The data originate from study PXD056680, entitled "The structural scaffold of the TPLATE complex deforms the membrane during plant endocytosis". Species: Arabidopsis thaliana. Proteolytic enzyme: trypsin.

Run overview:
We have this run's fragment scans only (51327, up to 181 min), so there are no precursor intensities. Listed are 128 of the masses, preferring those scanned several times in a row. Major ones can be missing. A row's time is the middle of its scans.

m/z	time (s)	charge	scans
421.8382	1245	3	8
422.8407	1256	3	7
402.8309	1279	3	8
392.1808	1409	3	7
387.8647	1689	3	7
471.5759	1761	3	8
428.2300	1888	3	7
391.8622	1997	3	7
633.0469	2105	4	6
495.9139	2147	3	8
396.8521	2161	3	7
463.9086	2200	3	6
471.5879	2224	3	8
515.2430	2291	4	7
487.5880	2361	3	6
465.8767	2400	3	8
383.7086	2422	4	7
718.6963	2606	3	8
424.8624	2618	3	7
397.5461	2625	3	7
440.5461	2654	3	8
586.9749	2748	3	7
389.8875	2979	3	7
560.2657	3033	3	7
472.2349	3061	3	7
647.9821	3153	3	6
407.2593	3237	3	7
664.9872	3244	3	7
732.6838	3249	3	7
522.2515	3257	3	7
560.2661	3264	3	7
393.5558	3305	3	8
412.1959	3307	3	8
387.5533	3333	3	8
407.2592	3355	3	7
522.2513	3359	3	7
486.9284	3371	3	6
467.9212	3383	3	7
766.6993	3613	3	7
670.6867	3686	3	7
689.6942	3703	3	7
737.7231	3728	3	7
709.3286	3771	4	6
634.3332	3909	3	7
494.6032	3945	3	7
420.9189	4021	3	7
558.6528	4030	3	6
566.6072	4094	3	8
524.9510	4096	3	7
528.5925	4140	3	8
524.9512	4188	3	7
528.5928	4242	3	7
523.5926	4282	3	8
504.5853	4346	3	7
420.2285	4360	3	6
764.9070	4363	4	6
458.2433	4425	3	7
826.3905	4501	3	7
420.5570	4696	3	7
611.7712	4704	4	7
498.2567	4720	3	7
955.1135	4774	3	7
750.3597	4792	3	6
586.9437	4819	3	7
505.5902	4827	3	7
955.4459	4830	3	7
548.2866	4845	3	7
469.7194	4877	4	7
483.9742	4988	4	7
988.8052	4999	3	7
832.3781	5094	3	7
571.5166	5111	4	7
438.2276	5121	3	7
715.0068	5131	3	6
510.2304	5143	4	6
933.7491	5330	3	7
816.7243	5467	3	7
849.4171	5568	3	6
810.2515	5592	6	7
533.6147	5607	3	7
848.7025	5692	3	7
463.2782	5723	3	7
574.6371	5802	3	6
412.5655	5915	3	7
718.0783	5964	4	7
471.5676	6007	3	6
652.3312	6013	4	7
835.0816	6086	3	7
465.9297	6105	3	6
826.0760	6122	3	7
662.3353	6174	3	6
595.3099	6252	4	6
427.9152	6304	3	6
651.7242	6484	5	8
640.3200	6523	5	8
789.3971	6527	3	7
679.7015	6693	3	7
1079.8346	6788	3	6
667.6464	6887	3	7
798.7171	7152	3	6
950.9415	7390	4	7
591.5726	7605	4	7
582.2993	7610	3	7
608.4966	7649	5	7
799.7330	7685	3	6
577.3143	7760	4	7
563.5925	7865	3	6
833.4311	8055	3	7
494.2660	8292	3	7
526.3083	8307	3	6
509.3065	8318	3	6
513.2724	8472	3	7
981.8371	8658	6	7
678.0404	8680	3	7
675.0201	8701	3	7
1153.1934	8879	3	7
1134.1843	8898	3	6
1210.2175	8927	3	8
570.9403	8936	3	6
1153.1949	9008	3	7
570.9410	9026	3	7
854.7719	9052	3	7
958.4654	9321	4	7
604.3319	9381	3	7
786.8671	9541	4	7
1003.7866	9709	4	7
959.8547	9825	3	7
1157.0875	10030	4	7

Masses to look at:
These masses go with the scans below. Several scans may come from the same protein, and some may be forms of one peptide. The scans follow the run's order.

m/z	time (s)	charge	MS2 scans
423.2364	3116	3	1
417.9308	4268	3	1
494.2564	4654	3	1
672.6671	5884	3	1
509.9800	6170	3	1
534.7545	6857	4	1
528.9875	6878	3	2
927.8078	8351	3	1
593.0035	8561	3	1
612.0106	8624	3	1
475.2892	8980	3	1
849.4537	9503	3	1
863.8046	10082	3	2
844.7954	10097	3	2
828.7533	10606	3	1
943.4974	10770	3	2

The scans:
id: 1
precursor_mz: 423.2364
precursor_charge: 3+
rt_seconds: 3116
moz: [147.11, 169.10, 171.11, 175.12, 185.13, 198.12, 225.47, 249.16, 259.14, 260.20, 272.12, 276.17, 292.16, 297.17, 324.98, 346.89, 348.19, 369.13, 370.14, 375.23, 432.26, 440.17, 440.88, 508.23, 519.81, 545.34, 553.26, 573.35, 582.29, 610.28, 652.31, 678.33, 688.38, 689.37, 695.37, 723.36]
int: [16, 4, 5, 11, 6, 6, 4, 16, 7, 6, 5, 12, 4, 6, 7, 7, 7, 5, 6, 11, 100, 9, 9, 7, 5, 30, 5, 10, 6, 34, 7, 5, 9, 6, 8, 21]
Explained peaks: {"int(IG)": 171.11, "y1": 175.12, "int(AI)": 185.13, "y2-NH3": 259.14, "y2": 276.17, "b3": 369.13, "y3": 375.23, "y4": 432.26, "b4": 440.17, "y5": 545.34, "b5": 553.26, "b6": 610.28, "a7": 695.37, "b7": 723.36}
Possible identities:
- AC[+57.0215]HAIGLIGVTR [99%]
From: hypothetical protein (AT9943_LOCUS11549, A0A5S9XEF5)

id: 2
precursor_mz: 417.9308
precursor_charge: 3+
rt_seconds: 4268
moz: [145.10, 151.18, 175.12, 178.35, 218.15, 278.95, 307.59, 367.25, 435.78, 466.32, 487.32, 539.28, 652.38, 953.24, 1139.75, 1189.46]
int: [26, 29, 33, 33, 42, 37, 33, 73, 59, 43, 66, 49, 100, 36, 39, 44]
Explained peaks: {"b3-H2O++": 175.12, "y2": 218.15, "b3": 367.25, "b4": 466.32, "y5": 487.32, "b6": 652.38}
Possible identities:
- RPLVADIAVVAK [90%]
From: EMB2765 (AXX17_At2g35650, A0A178VV92)

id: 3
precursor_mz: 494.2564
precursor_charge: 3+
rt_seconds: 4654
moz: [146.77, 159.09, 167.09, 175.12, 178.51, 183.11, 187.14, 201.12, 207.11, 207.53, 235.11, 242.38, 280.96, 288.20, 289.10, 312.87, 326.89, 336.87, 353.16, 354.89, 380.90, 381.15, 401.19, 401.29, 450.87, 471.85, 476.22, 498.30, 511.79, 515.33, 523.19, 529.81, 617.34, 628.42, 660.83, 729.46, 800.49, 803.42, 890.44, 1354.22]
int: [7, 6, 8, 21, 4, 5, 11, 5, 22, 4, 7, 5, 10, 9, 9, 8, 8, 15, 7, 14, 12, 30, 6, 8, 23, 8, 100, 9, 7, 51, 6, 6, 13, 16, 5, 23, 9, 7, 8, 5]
Explained peaks: {"y1": 175.12, "a2": 207.11, "b2": 235.11, "y2": 288.20, "y3": 401.29, "y4-NH3": 498.30, "y4": 515.33, "b4": 523.19, "y5": 628.42, "y6": 729.46, "y7": 800.49}
Possible identities:
- AYC[+57.0215]QSAATLNLLR [99%]
From: Phospho-2-dehydro-3-deoxyheptonate aldolase (At1g22410, Q9SK84)

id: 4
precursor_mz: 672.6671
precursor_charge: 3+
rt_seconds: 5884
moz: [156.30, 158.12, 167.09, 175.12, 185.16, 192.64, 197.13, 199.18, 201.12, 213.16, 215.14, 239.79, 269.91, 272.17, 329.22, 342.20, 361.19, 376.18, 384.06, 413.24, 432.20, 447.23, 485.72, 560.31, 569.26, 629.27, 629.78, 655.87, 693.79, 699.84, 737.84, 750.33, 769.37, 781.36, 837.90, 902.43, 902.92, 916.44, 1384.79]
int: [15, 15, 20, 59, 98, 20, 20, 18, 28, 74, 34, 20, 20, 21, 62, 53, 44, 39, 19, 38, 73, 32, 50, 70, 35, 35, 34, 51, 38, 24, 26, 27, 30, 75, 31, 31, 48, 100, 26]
Explained peaks: {"y1": 175.12, "a2": 185.16, "int(LS)": 201.12, "b2": 213.16, "b3": 342.20, "y6-H2O++": 376.18, "y3": 432.20, "y4": 569.26, "y12++": 737.84, "y6": 769.37, "y13++": 781.36, "y14++": 837.90, "y15++": 902.43, "y7": 916.44}
Possible identities:
- LVELSSEDNIFLSHPC[+57.0215]R [99%]
From: BEACH domain-containing protein B (BCHB, F4I9T0)

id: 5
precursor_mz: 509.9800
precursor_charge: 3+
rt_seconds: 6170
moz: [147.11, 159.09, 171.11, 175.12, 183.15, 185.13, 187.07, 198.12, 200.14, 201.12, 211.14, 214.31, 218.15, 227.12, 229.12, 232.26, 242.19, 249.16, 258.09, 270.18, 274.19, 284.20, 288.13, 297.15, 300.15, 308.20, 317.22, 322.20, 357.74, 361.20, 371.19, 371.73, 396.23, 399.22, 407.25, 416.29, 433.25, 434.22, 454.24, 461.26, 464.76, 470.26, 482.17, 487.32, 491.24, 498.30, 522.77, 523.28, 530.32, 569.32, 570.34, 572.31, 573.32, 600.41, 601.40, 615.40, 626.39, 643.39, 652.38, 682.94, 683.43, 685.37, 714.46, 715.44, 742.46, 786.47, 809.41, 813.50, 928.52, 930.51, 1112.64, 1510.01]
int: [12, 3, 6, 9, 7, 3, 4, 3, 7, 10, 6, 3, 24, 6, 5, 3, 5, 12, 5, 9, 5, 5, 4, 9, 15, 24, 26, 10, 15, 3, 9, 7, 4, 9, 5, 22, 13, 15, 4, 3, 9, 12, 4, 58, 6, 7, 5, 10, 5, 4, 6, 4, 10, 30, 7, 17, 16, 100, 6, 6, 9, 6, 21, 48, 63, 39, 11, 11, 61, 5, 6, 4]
Relative to scan 2, this peptide measures about 276.15 Da heavier. The peaks in common include scan 2's y2 and y5. Shifted by that mass: scan 2's b3 to 643.39 (b5 here), b4 to 742.46 (b6 here), b6 to 928.52 (b8 here).
Explained peaks: {"y1": 147.11, "int(VA)": 171.11, "int(PL-CO)": 183.15, "int(IA)": 185.13, "int(AD)": 187.07, "y2-H2O": 200.14, "y2-NH3": 201.12, "int(PL)": 211.14, "y2": 218.15, "int(DI)": 229.12, "a2": 249.16, "int(AVV)": 270.18, "int(LVA)": 284.20, "int(ADI)": 300.15, "y3": 317.22, "b5++": 322.20, "int(ADIA)": 371.19, "b6++": 371.73, "int(LVAD)": 399.22, "b7++": 407.25, "y4": 416.29, "b3": 433.25, "b8++": 464.76, "y5": 487.32, "y6": 600.41, "a5": 615.40, "y12++": 626.39, "b5": 643.39, "y13++": 682.94, "y13++ isotope": 683.43, "a6": 714.46, "y7": 715.44, "b6": 742.46, "y8": 786.47, "b7": 813.50, "b8": 928.52, "b10": 1112.64}
Possible identities:
- YLRPLVADIAVVAK [99%]
From: EMB2765 (AXX17_At2g35650, A0A178VV92)

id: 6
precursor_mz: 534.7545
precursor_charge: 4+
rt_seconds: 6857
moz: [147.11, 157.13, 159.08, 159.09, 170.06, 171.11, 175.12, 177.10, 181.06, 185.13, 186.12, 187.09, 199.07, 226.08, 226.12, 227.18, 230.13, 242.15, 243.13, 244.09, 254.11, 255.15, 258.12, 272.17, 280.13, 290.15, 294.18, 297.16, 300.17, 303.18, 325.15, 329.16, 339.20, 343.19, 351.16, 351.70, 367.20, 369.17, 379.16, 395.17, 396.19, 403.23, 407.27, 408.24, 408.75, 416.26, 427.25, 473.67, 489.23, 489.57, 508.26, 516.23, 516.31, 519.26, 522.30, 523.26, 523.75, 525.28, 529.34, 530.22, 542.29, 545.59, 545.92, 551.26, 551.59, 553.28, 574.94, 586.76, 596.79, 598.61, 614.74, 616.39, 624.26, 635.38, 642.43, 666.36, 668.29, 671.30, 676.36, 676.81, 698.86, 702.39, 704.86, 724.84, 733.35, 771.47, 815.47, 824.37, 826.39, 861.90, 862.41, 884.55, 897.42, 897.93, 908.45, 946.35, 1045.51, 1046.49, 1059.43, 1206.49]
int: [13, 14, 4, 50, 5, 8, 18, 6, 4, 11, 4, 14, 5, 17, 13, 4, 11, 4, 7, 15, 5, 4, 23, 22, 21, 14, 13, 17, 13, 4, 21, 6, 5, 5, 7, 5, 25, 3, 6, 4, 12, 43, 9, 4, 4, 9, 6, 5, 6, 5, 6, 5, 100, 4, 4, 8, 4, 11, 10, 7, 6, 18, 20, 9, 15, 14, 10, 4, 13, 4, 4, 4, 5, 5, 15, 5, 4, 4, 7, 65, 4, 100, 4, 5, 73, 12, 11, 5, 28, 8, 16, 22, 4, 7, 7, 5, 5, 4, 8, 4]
Explained peaks: {"y1": 147.11, "immonium W": 159.09, "b2-H2O": 226.08, "int(VAA)": 242.15, "b2": 244.09, "y2": 294.18, "b3-H2O": 325.15, "int(AAW)": 329.16, "b4-H2O": 396.19, "y3": 407.27, "y11+++": 489.23, "y4": 522.30, "y8++": 523.26, "y12+++": 551.26, "y12+++ isotope": 551.59, "y13+++": 574.94, "y9++": 596.79, "y14+++": 598.61, "y10-NH3++": 668.29, "y10++": 676.81, "y11-NH3++": 724.84, "y11++": 733.35, "y12++": 826.39, "y13++": 861.90, "y13++ isotope": 862.41, "y14++": 897.42, "y14++ isotope": 897.93, "y7": 908.45, "y8": 1045.51}
Possible identities:
- ENVAAWIC[+57.0215]FHDRDDLFK [99%]
From: EMB2765 (AXX17_At2g35650, A0A178VV92)

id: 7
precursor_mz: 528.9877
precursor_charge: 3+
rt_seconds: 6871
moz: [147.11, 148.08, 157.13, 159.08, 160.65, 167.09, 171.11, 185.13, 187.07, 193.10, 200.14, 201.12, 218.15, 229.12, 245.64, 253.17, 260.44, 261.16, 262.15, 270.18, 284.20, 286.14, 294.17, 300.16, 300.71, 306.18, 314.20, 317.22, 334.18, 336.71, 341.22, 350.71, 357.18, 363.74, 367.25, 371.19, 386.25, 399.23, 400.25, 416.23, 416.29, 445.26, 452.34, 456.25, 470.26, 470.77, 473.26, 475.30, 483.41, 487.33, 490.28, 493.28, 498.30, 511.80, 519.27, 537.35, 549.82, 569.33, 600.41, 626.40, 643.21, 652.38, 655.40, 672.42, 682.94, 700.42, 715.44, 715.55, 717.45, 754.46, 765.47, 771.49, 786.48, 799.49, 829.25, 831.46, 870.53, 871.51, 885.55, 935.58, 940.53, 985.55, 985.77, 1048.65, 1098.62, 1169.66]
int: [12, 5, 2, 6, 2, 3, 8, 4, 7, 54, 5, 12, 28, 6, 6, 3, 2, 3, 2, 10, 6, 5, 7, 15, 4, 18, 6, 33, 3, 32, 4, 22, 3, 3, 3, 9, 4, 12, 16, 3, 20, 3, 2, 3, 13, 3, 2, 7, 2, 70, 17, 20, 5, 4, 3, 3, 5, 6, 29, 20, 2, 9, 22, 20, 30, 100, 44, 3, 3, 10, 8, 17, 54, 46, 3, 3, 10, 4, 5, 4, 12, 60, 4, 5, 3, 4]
Against scan 5, this peptide measures about 57.02 Da heavier. The peaks in common include that scan's y3, y4, y5, y6, y7, y8, y12++ and y13++. Shifted by that mass, divided by the ion's charge: scan 5's b3 to 490.28, b5 to 700.42, b5++ to 350.71, b6 to 799.49, b6++ to 400.25.
Explained peaks: {"y1": 147.11, "int(IA-CO)": 157.13, "int(AD-CO)": 159.08, "int(VA)": 171.11, "int(IA)": 185.13, "int(AD)": 187.07, "a1": 193.10, "y2-H2O": 200.14, "y2-NH3": 201.12, "y2": 218.15, "int(DI)": 229.12, "b3++": 245.64, "int(AVV)": 270.18, "int(LVA)": 284.20, "int(VAD)": 286.14, "b4++": 294.17, "int(ADI)": 300.16, "y6++": 300.71, "a2": 306.18, "y3": 317.22, "b2": 334.18, "int(AVVA)": 341.22, "b5++": 350.71, "int(LRP)": 367.25, "int(ADIA)": 371.19, "int(LVAD)": 399.23, "b6++": 400.25, "y4": 416.29, "b3-NH3": 473.26, "y5": 487.33, "b3": 490.28, "b8++": 493.28, "b9++": 549.82, "y6": 600.41, "y12++": 626.40, "a5": 672.42, "y13++": 682.94, "b5": 700.42, "y7": 715.44, "a6": 771.49, "y8": 786.48, "b6": 799.49, "b7": 870.53, "y9": 885.55, "b8": 985.55}
Possible identities:
- [+57.0215]-YLRPLVADIAVVAK [90%]
From: EMB2765 (AXX17_At2g35650, A0A178VV92)

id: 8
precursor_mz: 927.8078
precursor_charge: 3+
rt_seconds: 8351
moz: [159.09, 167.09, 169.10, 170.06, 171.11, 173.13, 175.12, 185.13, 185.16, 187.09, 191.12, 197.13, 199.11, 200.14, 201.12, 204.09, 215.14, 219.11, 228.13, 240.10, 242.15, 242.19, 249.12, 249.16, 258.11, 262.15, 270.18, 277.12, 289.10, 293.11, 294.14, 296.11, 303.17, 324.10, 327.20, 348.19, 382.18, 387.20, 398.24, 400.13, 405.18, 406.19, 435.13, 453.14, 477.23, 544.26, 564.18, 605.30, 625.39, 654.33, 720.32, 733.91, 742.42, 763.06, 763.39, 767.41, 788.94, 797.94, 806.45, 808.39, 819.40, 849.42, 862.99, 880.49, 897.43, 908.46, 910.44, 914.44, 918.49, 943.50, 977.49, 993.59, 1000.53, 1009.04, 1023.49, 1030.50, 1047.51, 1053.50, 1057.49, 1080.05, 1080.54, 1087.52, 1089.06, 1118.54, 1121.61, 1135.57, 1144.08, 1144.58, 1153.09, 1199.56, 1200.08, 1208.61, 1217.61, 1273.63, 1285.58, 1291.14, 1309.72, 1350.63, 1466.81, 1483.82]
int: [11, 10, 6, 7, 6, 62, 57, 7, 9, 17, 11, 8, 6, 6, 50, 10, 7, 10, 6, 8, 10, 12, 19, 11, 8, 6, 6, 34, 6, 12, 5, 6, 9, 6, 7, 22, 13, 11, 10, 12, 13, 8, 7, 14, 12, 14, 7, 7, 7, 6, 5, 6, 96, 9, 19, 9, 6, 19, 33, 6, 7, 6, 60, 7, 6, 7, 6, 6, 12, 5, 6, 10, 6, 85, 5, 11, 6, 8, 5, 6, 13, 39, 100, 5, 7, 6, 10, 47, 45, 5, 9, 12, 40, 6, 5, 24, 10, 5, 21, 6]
Explained peaks: {"int(PT-CO)": 171.11, "a2": 173.13, "y1": 175.12, "int(PT)": 199.11, "b2": 201.12, "int(EQ-H2O)": 240.10, "int(LQ)": 242.15, "int(TF)": 249.12, "int(EQ)": 258.11, "int(FE)": 277.12, "int(QC[+57.0215])": 289.10, "int(YE)": 293.11, "int(C[+57.0215]Y-CO)": 296.11, "int(C[+57.0215]Y)": 324.10, "b3": 348.19, "y3": 387.20, "int(FEQ)": 405.18, "int(C[+57.0215]YE-H2O)": 435.13, "int(C[+57.0215]YE)": 453.14, "b4": 477.23, "b5": 605.30, "y5-NH3": 654.33, "y12-NH3++": 733.91, "y12++": 742.42, "y6-NH3": 767.41, "y13-NH3++": 797.94, "y13++": 806.45, "y14++": 862.99, "y8-NH3": 993.59, "y16-NH3++": 1000.53, "y16++": 1009.04, "y17-H2O++": 1080.05, "y17-NH3++": 1080.54, "y17++": 1089.06, "y18-H2O++": 1144.08, "y18-NH3++": 1144.58, "y18++": 1153.09, "y19-H2O++": 1208.61, "y19++": 1217.61, "y20++": 1291.14, "y12-NH3": 1466.81}
Possible identities:
- SLFEQC[+57.0215]YELQPTFQLLLQRPDR [90%]
From: EMB2765 (AXX17_At2g35650, A0A178VV92)

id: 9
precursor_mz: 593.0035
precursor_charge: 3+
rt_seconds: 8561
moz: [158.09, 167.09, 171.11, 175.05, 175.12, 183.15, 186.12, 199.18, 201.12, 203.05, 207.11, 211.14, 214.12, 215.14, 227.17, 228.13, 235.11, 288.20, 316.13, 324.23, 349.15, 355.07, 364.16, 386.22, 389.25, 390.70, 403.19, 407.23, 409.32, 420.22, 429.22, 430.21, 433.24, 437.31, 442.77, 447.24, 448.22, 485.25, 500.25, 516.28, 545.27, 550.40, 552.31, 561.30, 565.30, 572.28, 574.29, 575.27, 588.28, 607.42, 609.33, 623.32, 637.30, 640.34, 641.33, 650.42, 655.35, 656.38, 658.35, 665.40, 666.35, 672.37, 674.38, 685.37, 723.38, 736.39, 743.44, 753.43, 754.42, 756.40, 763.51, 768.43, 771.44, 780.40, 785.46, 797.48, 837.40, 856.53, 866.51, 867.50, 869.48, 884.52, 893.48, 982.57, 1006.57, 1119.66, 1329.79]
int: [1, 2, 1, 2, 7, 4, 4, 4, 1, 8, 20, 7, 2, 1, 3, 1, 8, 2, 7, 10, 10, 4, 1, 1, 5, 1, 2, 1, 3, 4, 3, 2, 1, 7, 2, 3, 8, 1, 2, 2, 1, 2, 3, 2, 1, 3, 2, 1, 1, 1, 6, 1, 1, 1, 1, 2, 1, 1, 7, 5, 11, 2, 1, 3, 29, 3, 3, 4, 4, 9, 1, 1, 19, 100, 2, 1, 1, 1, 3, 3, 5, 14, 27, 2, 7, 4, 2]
Explained peaks: {"y1-NH3": 158.09, "int(LG)": 171.11, "y1": 175.12, "int(PL-CO)": 183.15, "y3-H2O++": 186.12, "int(LL-CO)": 199.18, "a2": 207.11, "int(PL)": 211.14, "int(NV)": 214.12, "int(TI)": 215.14, "int(LL)": 227.17, "int(LGG)": 228.13, "b2": 235.11, "y2": 288.20, "int(PLL)": 324.23, "b3": 349.15, "y3": 389.25, "y8++": 390.70, "a4": 420.22, "b4-H2O": 430.21, "int(PLLL)": 437.31, "y9++": 447.24, "b4": 448.22, "b5": 545.27, "int(PLLLL)": 550.40, "y4": 552.31, "int(PLLLLG)": 607.42, "y5": 609.33, "b6-H2O": 640.34, "b6-NH3": 641.33, "b6": 658.35, "y13++": 665.40, "y6": 666.35, "y7": 723.38, "a7": 743.44, "b7-H2O": 753.43, "b7-NH3": 754.42, "b7": 771.44, "y8": 780.40, "a8": 856.53, "b8-H2O": 866.51, "b8-NH3": 867.50, "b8": 884.52, "y9": 893.48, "y10": 1006.57, "y11": 1119.66, "y13": 1329.79}
Possible identities:
- SFNVPLLLLGGGGYTIR [99%]
From: Histone deacetylase 19 (HDA19, O22446)

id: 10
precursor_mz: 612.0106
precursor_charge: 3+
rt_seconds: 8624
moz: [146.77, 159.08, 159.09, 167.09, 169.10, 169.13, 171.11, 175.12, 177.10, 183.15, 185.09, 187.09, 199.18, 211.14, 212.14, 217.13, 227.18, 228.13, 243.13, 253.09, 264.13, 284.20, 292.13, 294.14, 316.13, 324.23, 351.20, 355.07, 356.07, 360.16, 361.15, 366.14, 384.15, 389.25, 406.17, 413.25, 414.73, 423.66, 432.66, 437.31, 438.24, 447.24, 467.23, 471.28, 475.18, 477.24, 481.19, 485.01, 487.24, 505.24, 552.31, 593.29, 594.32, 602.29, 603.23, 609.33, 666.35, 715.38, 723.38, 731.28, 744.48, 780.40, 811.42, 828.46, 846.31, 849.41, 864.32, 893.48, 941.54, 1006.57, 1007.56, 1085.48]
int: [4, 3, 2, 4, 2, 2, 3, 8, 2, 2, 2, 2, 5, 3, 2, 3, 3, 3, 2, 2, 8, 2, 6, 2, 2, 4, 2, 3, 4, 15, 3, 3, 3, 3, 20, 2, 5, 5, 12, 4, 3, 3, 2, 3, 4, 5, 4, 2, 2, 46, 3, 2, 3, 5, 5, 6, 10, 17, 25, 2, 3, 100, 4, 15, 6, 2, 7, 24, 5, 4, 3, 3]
Relative to scan 9, the neutral mass is about 57.02 Da heavier. Recurring here: that scan's y4, y5, y6, y7, y8, y9, y9++ and y10. Moved by the same mass: that scan's b2 to 292.13, b3 to 406.17, b4 to 505.24, b5 to 602.29, b6 to 715.38.
Explained peaks: {"int(LG)": 171.11, "y1": 175.12, "int(PL-CO)": 183.15, "int(LL-CO)": 199.18, "int(PL)": 211.14, "int(LL)": 227.18, "int(LGG)": 228.13, "a2": 264.13, "int(LLG)": 284.20, "b2": 292.13, "int(PLL)": 324.23, "y3": 389.25, "b3": 406.17, "int(PLLL)": 437.31, "y9-H2O++": 438.24, "y9++": 447.24, "a4": 477.24, "b4": 505.24, "y4": 552.31, "b5": 602.29, "y5": 609.33, "y6": 666.35, "b6": 715.38, "y7": 723.38, "y8": 780.40, "b7": 828.46, "y9": 893.48, "b8": 941.54, "y10": 1006.57}
Possible identities:
- [+57.0215]-SFNVPLLLLGGGGYTIR [70%]
From: Histone deacetylase 19 (HDA19, O22446), if the peptide is right

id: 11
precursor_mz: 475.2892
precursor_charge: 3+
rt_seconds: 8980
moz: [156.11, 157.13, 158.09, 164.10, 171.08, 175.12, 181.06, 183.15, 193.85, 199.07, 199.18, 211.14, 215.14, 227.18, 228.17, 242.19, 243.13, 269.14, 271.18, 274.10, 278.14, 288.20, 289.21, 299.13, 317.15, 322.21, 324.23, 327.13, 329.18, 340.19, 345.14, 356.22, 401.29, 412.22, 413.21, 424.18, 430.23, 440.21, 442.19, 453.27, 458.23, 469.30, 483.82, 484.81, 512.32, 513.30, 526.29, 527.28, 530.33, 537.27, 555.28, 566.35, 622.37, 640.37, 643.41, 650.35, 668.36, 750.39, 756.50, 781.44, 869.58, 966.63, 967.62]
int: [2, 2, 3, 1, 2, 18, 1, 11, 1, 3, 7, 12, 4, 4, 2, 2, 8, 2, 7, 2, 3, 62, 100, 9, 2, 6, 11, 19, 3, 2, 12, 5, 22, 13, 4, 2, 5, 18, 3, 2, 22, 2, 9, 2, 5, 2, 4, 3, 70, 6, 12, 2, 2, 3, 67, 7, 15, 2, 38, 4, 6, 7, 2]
Explained peaks: {"y1-NH3": 158.09, "y1": 175.12, "int(IP-CO)": 183.15, "b2-H2O": 199.07, "int(LL-CO)": 199.18, "int(IP)": 211.14, "int(IE-CO)": 215.14, "int(LL)": 227.18, "int(IE)": 243.13, "y2-NH3": 271.18, "b3": 274.10, "y2": 288.20, "a4": 317.15, "y5++": 322.21, "int(IPL)": 324.23, "b4-H2O": 327.13, "int(SGAI)": 329.18, "b4": 345.14, "int(LIE)": 356.22, "y3": 401.29, "a5": 430.23, "b5-H2O": 440.21, "b5": 458.23, "int(LLIE)": 469.30, "y8++": 483.82, "y4-H2O": 512.32, "y4-NH3": 513.30, "a6": 527.28, "y4": 530.33, "b6-H2O": 537.27, "b6": 555.28, "int(PLLIE)": 566.35, "a7": 640.37, "y5": 643.41, "b7-H2O": 650.35, "b7": 668.36, "y6": 756.50, "b8": 781.44, "y7": 869.58, "y8": 966.63}
Possible identities:
- ESGAIPLLIELLR [99%]
From: hypothetical protein (AT9943_LOCUS11549, A0A5S9XEF5)

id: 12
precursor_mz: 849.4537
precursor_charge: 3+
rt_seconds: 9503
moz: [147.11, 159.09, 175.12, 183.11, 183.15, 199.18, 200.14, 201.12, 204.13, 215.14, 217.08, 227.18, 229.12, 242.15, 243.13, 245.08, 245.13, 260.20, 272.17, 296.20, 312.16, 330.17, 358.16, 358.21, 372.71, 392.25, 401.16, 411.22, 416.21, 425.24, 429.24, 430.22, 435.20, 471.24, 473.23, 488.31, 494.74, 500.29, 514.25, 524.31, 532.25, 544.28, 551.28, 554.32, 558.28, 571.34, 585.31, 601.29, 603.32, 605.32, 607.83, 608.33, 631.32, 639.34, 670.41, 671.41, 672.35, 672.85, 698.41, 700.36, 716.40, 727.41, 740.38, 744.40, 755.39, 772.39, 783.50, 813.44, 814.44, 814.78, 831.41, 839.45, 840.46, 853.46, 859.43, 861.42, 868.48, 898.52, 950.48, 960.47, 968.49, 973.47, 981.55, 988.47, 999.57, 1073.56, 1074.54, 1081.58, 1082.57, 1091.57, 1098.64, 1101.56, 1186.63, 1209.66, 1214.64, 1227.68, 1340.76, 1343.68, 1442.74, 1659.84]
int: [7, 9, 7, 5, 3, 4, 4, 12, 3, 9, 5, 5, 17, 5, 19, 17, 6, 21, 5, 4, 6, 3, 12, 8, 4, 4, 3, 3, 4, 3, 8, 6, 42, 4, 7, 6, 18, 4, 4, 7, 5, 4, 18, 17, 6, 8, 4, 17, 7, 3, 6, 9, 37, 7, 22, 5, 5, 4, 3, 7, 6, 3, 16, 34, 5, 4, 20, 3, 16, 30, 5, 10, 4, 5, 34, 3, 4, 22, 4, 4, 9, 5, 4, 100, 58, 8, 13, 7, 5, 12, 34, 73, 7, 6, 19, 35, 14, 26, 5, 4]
Explained peaks: nothing assigned
Possible identities: not identified

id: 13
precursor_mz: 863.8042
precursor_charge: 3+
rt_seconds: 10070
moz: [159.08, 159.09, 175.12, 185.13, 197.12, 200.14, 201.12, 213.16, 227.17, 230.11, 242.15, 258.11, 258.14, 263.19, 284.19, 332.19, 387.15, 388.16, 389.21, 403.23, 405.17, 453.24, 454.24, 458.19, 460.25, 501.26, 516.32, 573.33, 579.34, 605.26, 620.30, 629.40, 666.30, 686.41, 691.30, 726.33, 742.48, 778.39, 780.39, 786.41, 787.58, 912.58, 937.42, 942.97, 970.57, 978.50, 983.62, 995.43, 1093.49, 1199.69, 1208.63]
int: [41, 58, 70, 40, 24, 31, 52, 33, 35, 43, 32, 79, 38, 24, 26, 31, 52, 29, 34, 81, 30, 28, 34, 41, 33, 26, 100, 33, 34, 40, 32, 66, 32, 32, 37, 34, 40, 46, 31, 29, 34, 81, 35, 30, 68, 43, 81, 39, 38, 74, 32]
Explained peaks: {"int(IA)": 185.13, "y2-H2O": 200.14, "y2-NH3": 201.12, "int(LL)": 227.17, "a2": 230.11, "int(AGL)": 242.15, "b2": 258.11, "int(VIA)": 284.19, "y3": 332.19, "b3": 387.15, "y4": 403.23, "b4": 458.19, "y5": 516.32, "b5": 605.26, "y6": 629.40, "y7": 742.48, "y9": 912.58, "y10": 983.62, "b9": 1093.49, "y12": 1199.69}
Possible identities:
- [+57.0215]-AEEAFFNQVIALSEAGLLLLANAK [70%]
From: Enhancer of mRNA-decapping protein 4 (VCS, Q9LTT8), if the peptide is right

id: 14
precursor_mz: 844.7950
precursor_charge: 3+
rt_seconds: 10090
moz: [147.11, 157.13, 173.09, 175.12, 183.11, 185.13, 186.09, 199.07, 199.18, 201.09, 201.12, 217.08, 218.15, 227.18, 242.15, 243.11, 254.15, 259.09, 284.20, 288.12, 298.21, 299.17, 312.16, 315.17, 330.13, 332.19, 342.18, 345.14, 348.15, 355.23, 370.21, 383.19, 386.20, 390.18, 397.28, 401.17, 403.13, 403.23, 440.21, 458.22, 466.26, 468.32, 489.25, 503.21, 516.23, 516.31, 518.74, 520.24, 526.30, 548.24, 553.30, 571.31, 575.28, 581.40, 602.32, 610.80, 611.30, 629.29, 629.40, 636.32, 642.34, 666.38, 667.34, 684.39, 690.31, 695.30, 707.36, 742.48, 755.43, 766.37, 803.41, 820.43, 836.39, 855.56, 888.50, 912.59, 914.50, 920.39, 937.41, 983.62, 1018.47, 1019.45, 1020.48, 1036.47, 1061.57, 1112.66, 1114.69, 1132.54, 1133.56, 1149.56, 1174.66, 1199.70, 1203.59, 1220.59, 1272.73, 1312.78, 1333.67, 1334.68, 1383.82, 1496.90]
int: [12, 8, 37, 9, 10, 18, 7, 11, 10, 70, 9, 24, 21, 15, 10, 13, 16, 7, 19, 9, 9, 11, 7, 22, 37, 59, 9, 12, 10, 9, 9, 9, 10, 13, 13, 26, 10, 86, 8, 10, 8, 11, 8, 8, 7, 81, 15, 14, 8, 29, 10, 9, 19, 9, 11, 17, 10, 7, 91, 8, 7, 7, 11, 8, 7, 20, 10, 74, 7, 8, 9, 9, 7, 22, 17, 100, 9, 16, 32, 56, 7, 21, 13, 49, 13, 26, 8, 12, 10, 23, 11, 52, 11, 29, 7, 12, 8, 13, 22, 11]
Explained peaks: {"y1": 147.11, "int(IA-CO)": 157.13, "a2": 173.09, "int(IA)": 185.13, "int(AN)": 186.09, "int(SE-H2O)": 199.07, "int(LL-CO)": 199.18, "b2": 201.09, "y2-NH3": 201.12, "int(SE)": 217.08, "y2": 218.15, "int(LL)": 227.18, "int(AGL)": 242.15, "int(NQ)": 243.11, "int(EE)": 259.09, "int(VIA)": 284.20, "int(SEA)": 288.12, "int(IAL)": 298.21, "int(LAN)": 299.17, "y3-NH3": 315.17, "b3": 330.13, "y3": 332.19, "int(NQV)": 342.18, "int(SEAG)": 345.14, "int(EAF)": 348.15, "int(AGLL)": 355.23, "int(LANA)": 370.21, "y4-NH3": 386.20, "int(FNQ)": 390.18, "int(VIAL)": 397.28, "b4": 401.17, "y4": 403.23, "int(FNQV)": 489.25, "y5": 516.31, "a5": 520.24, "b5": 548.24, "y6": 629.40, "b6": 695.30, "y7": 742.48, "y8": 855.56, "y9": 912.59, "b8": 937.41, "y10": 983.62, "b9-NH3": 1019.45, "b9": 1036.47, "y11": 1112.66, "b10-NH3": 1132.54, "b10": 1149.56, "y12": 1199.70, "b11": 1220.59, "y13": 1312.78, "b12": 1333.67, "b12 isotope": 1334.68, "y14": 1383.82, "y15": 1496.90}
Possible identities:
- AEEAFFNQVIALSEAGLLLLANAK [99%]
From: Enhancer of mRNA-decapping protein 4 (VCS, Q9LTT8)

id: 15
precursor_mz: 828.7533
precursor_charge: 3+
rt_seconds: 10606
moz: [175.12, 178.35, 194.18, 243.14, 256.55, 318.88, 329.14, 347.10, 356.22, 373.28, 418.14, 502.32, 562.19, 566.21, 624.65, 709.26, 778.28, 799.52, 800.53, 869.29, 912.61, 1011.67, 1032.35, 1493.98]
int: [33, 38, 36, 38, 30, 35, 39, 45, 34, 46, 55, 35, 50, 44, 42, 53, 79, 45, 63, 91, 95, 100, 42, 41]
Explained peaks: {"int(VND)": 329.14, "b2": 347.10, "int(ILE)": 356.22, "y3": 373.28, "b3": 418.14, "y4": 502.32, "b5": 562.19, "b6": 709.26, "y7": 799.52, "b7": 869.29, "y8": 912.61, "y9": 1011.67, "b8": 1032.35}
Possible identities:
- [+57.0215]-C[+57.0215]EASGFC[+57.0215]YVNDIVLAILELLK [65%]
- C[+57.0215]E[+57.0215]ASGFC[+57.0215]YVNDIVLAILELLK [10%]
From: Histone deacetylase 19 (HDA19, O22446), if the peptide is right

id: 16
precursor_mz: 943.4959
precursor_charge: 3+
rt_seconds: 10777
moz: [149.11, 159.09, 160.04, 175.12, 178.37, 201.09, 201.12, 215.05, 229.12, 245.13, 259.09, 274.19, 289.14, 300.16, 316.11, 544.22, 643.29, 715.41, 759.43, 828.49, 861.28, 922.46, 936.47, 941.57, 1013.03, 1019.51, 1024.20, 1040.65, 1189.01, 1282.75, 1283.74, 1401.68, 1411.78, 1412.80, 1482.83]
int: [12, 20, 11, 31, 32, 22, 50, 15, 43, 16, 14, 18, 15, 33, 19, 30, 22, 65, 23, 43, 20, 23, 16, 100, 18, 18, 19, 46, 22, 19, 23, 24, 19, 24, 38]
Explained peaks: {"y1": 175.12, "int(AE)": 201.09, "a2": 201.12, "b2": 229.12, "y2": 274.19, "b3": 300.16, "int(AED)": 316.11, "b5": 544.22, "b6": 643.29, "y6": 715.41, "y7": 828.49, "y8": 941.57, "y9": 1040.65, "y12": 1282.75, "y12 isotope": 1283.74, "y13": 1411.78, "y14": 1482.83}
Possible identities:
- DIAEDVFC[+57.0215]ILAVAEGNAVLIAEQLVR [90%]
From: hypothetical protein (AT9943_LOCUS11549, A0A5S9XEF5)

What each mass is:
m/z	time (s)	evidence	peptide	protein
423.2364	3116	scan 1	AC[+57.0215]HAIGLIGVTR	hypothetical protein (A0A5S9XEF5)
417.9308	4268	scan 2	RPLVADIAVVAK	EMB2765 (A0A178VV92)
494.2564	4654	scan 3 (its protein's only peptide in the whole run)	AYC[+57.0215]QSAATLNLLR	Phospho-2-dehydro-3-deoxyheptonate aldolase (Q9SK84) (rests on one peptide)
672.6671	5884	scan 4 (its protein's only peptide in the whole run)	LVELSSEDNIFLSHPC[+57.0215]R	BCHB (rests on one peptide)
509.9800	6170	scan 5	YLRPLVADIAVVAK	EMB2765 (A0A178VV92)
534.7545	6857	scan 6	ENVAAWIC[+57.0215]FHDRDDLFK	EMB2765 (A0A178VV92)
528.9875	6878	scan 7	[+57.0215]-YLRPLVADIAVVAK	EMB2765 (A0A178VV92)
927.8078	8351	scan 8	SLFEQC[+57.0215]YELQPTFQLLLQRPDR	EMB2765 (A0A178VV92)
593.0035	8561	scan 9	SFNVPLLLLGGGGYTIR	HDA19
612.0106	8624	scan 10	[+57.0215]-SFNVPLLLLGGGGYTIR (uncertain)	HDA19, if the peptide is right
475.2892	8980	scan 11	ESGAIPLLIELLR	hypothetical protein (A0A5S9XEF5)
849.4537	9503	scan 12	unknown	-
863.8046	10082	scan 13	[+57.0215]-AEEAFFNQVIALSEAGLLLLANAK (uncertain)	VCS, if the peptide is right
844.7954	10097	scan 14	AEEAFFNQVIALSEAGLLLLANAK	VCS
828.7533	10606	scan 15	[+57.0215]-C[+57.0215]EASGFC[+57.0215]YVNDIVLAILELLK (uncertain)	HDA19, if the peptide is right
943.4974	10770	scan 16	DIAEDVFC[+57.0215]ILAVAEGNAVLIAEQLVR	hypothetical protein (A0A5S9XEF5)

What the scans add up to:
- Scans 1, 11 and 16: 3 peptides of hypothetical protein (AT9943_LOCUS11549, A0A5S9XEF5). These scans cover residues 213-224, 293-318 and 350-362 of its 475 residues.
- Scans 2, 5, 6, 7 and 8: 4 peptides of EMB2765 (AXX17_At2g35650, A0A178VV92). These scans cover residues 142-158, 317-330 and 1369-1390 of its 1509 residues.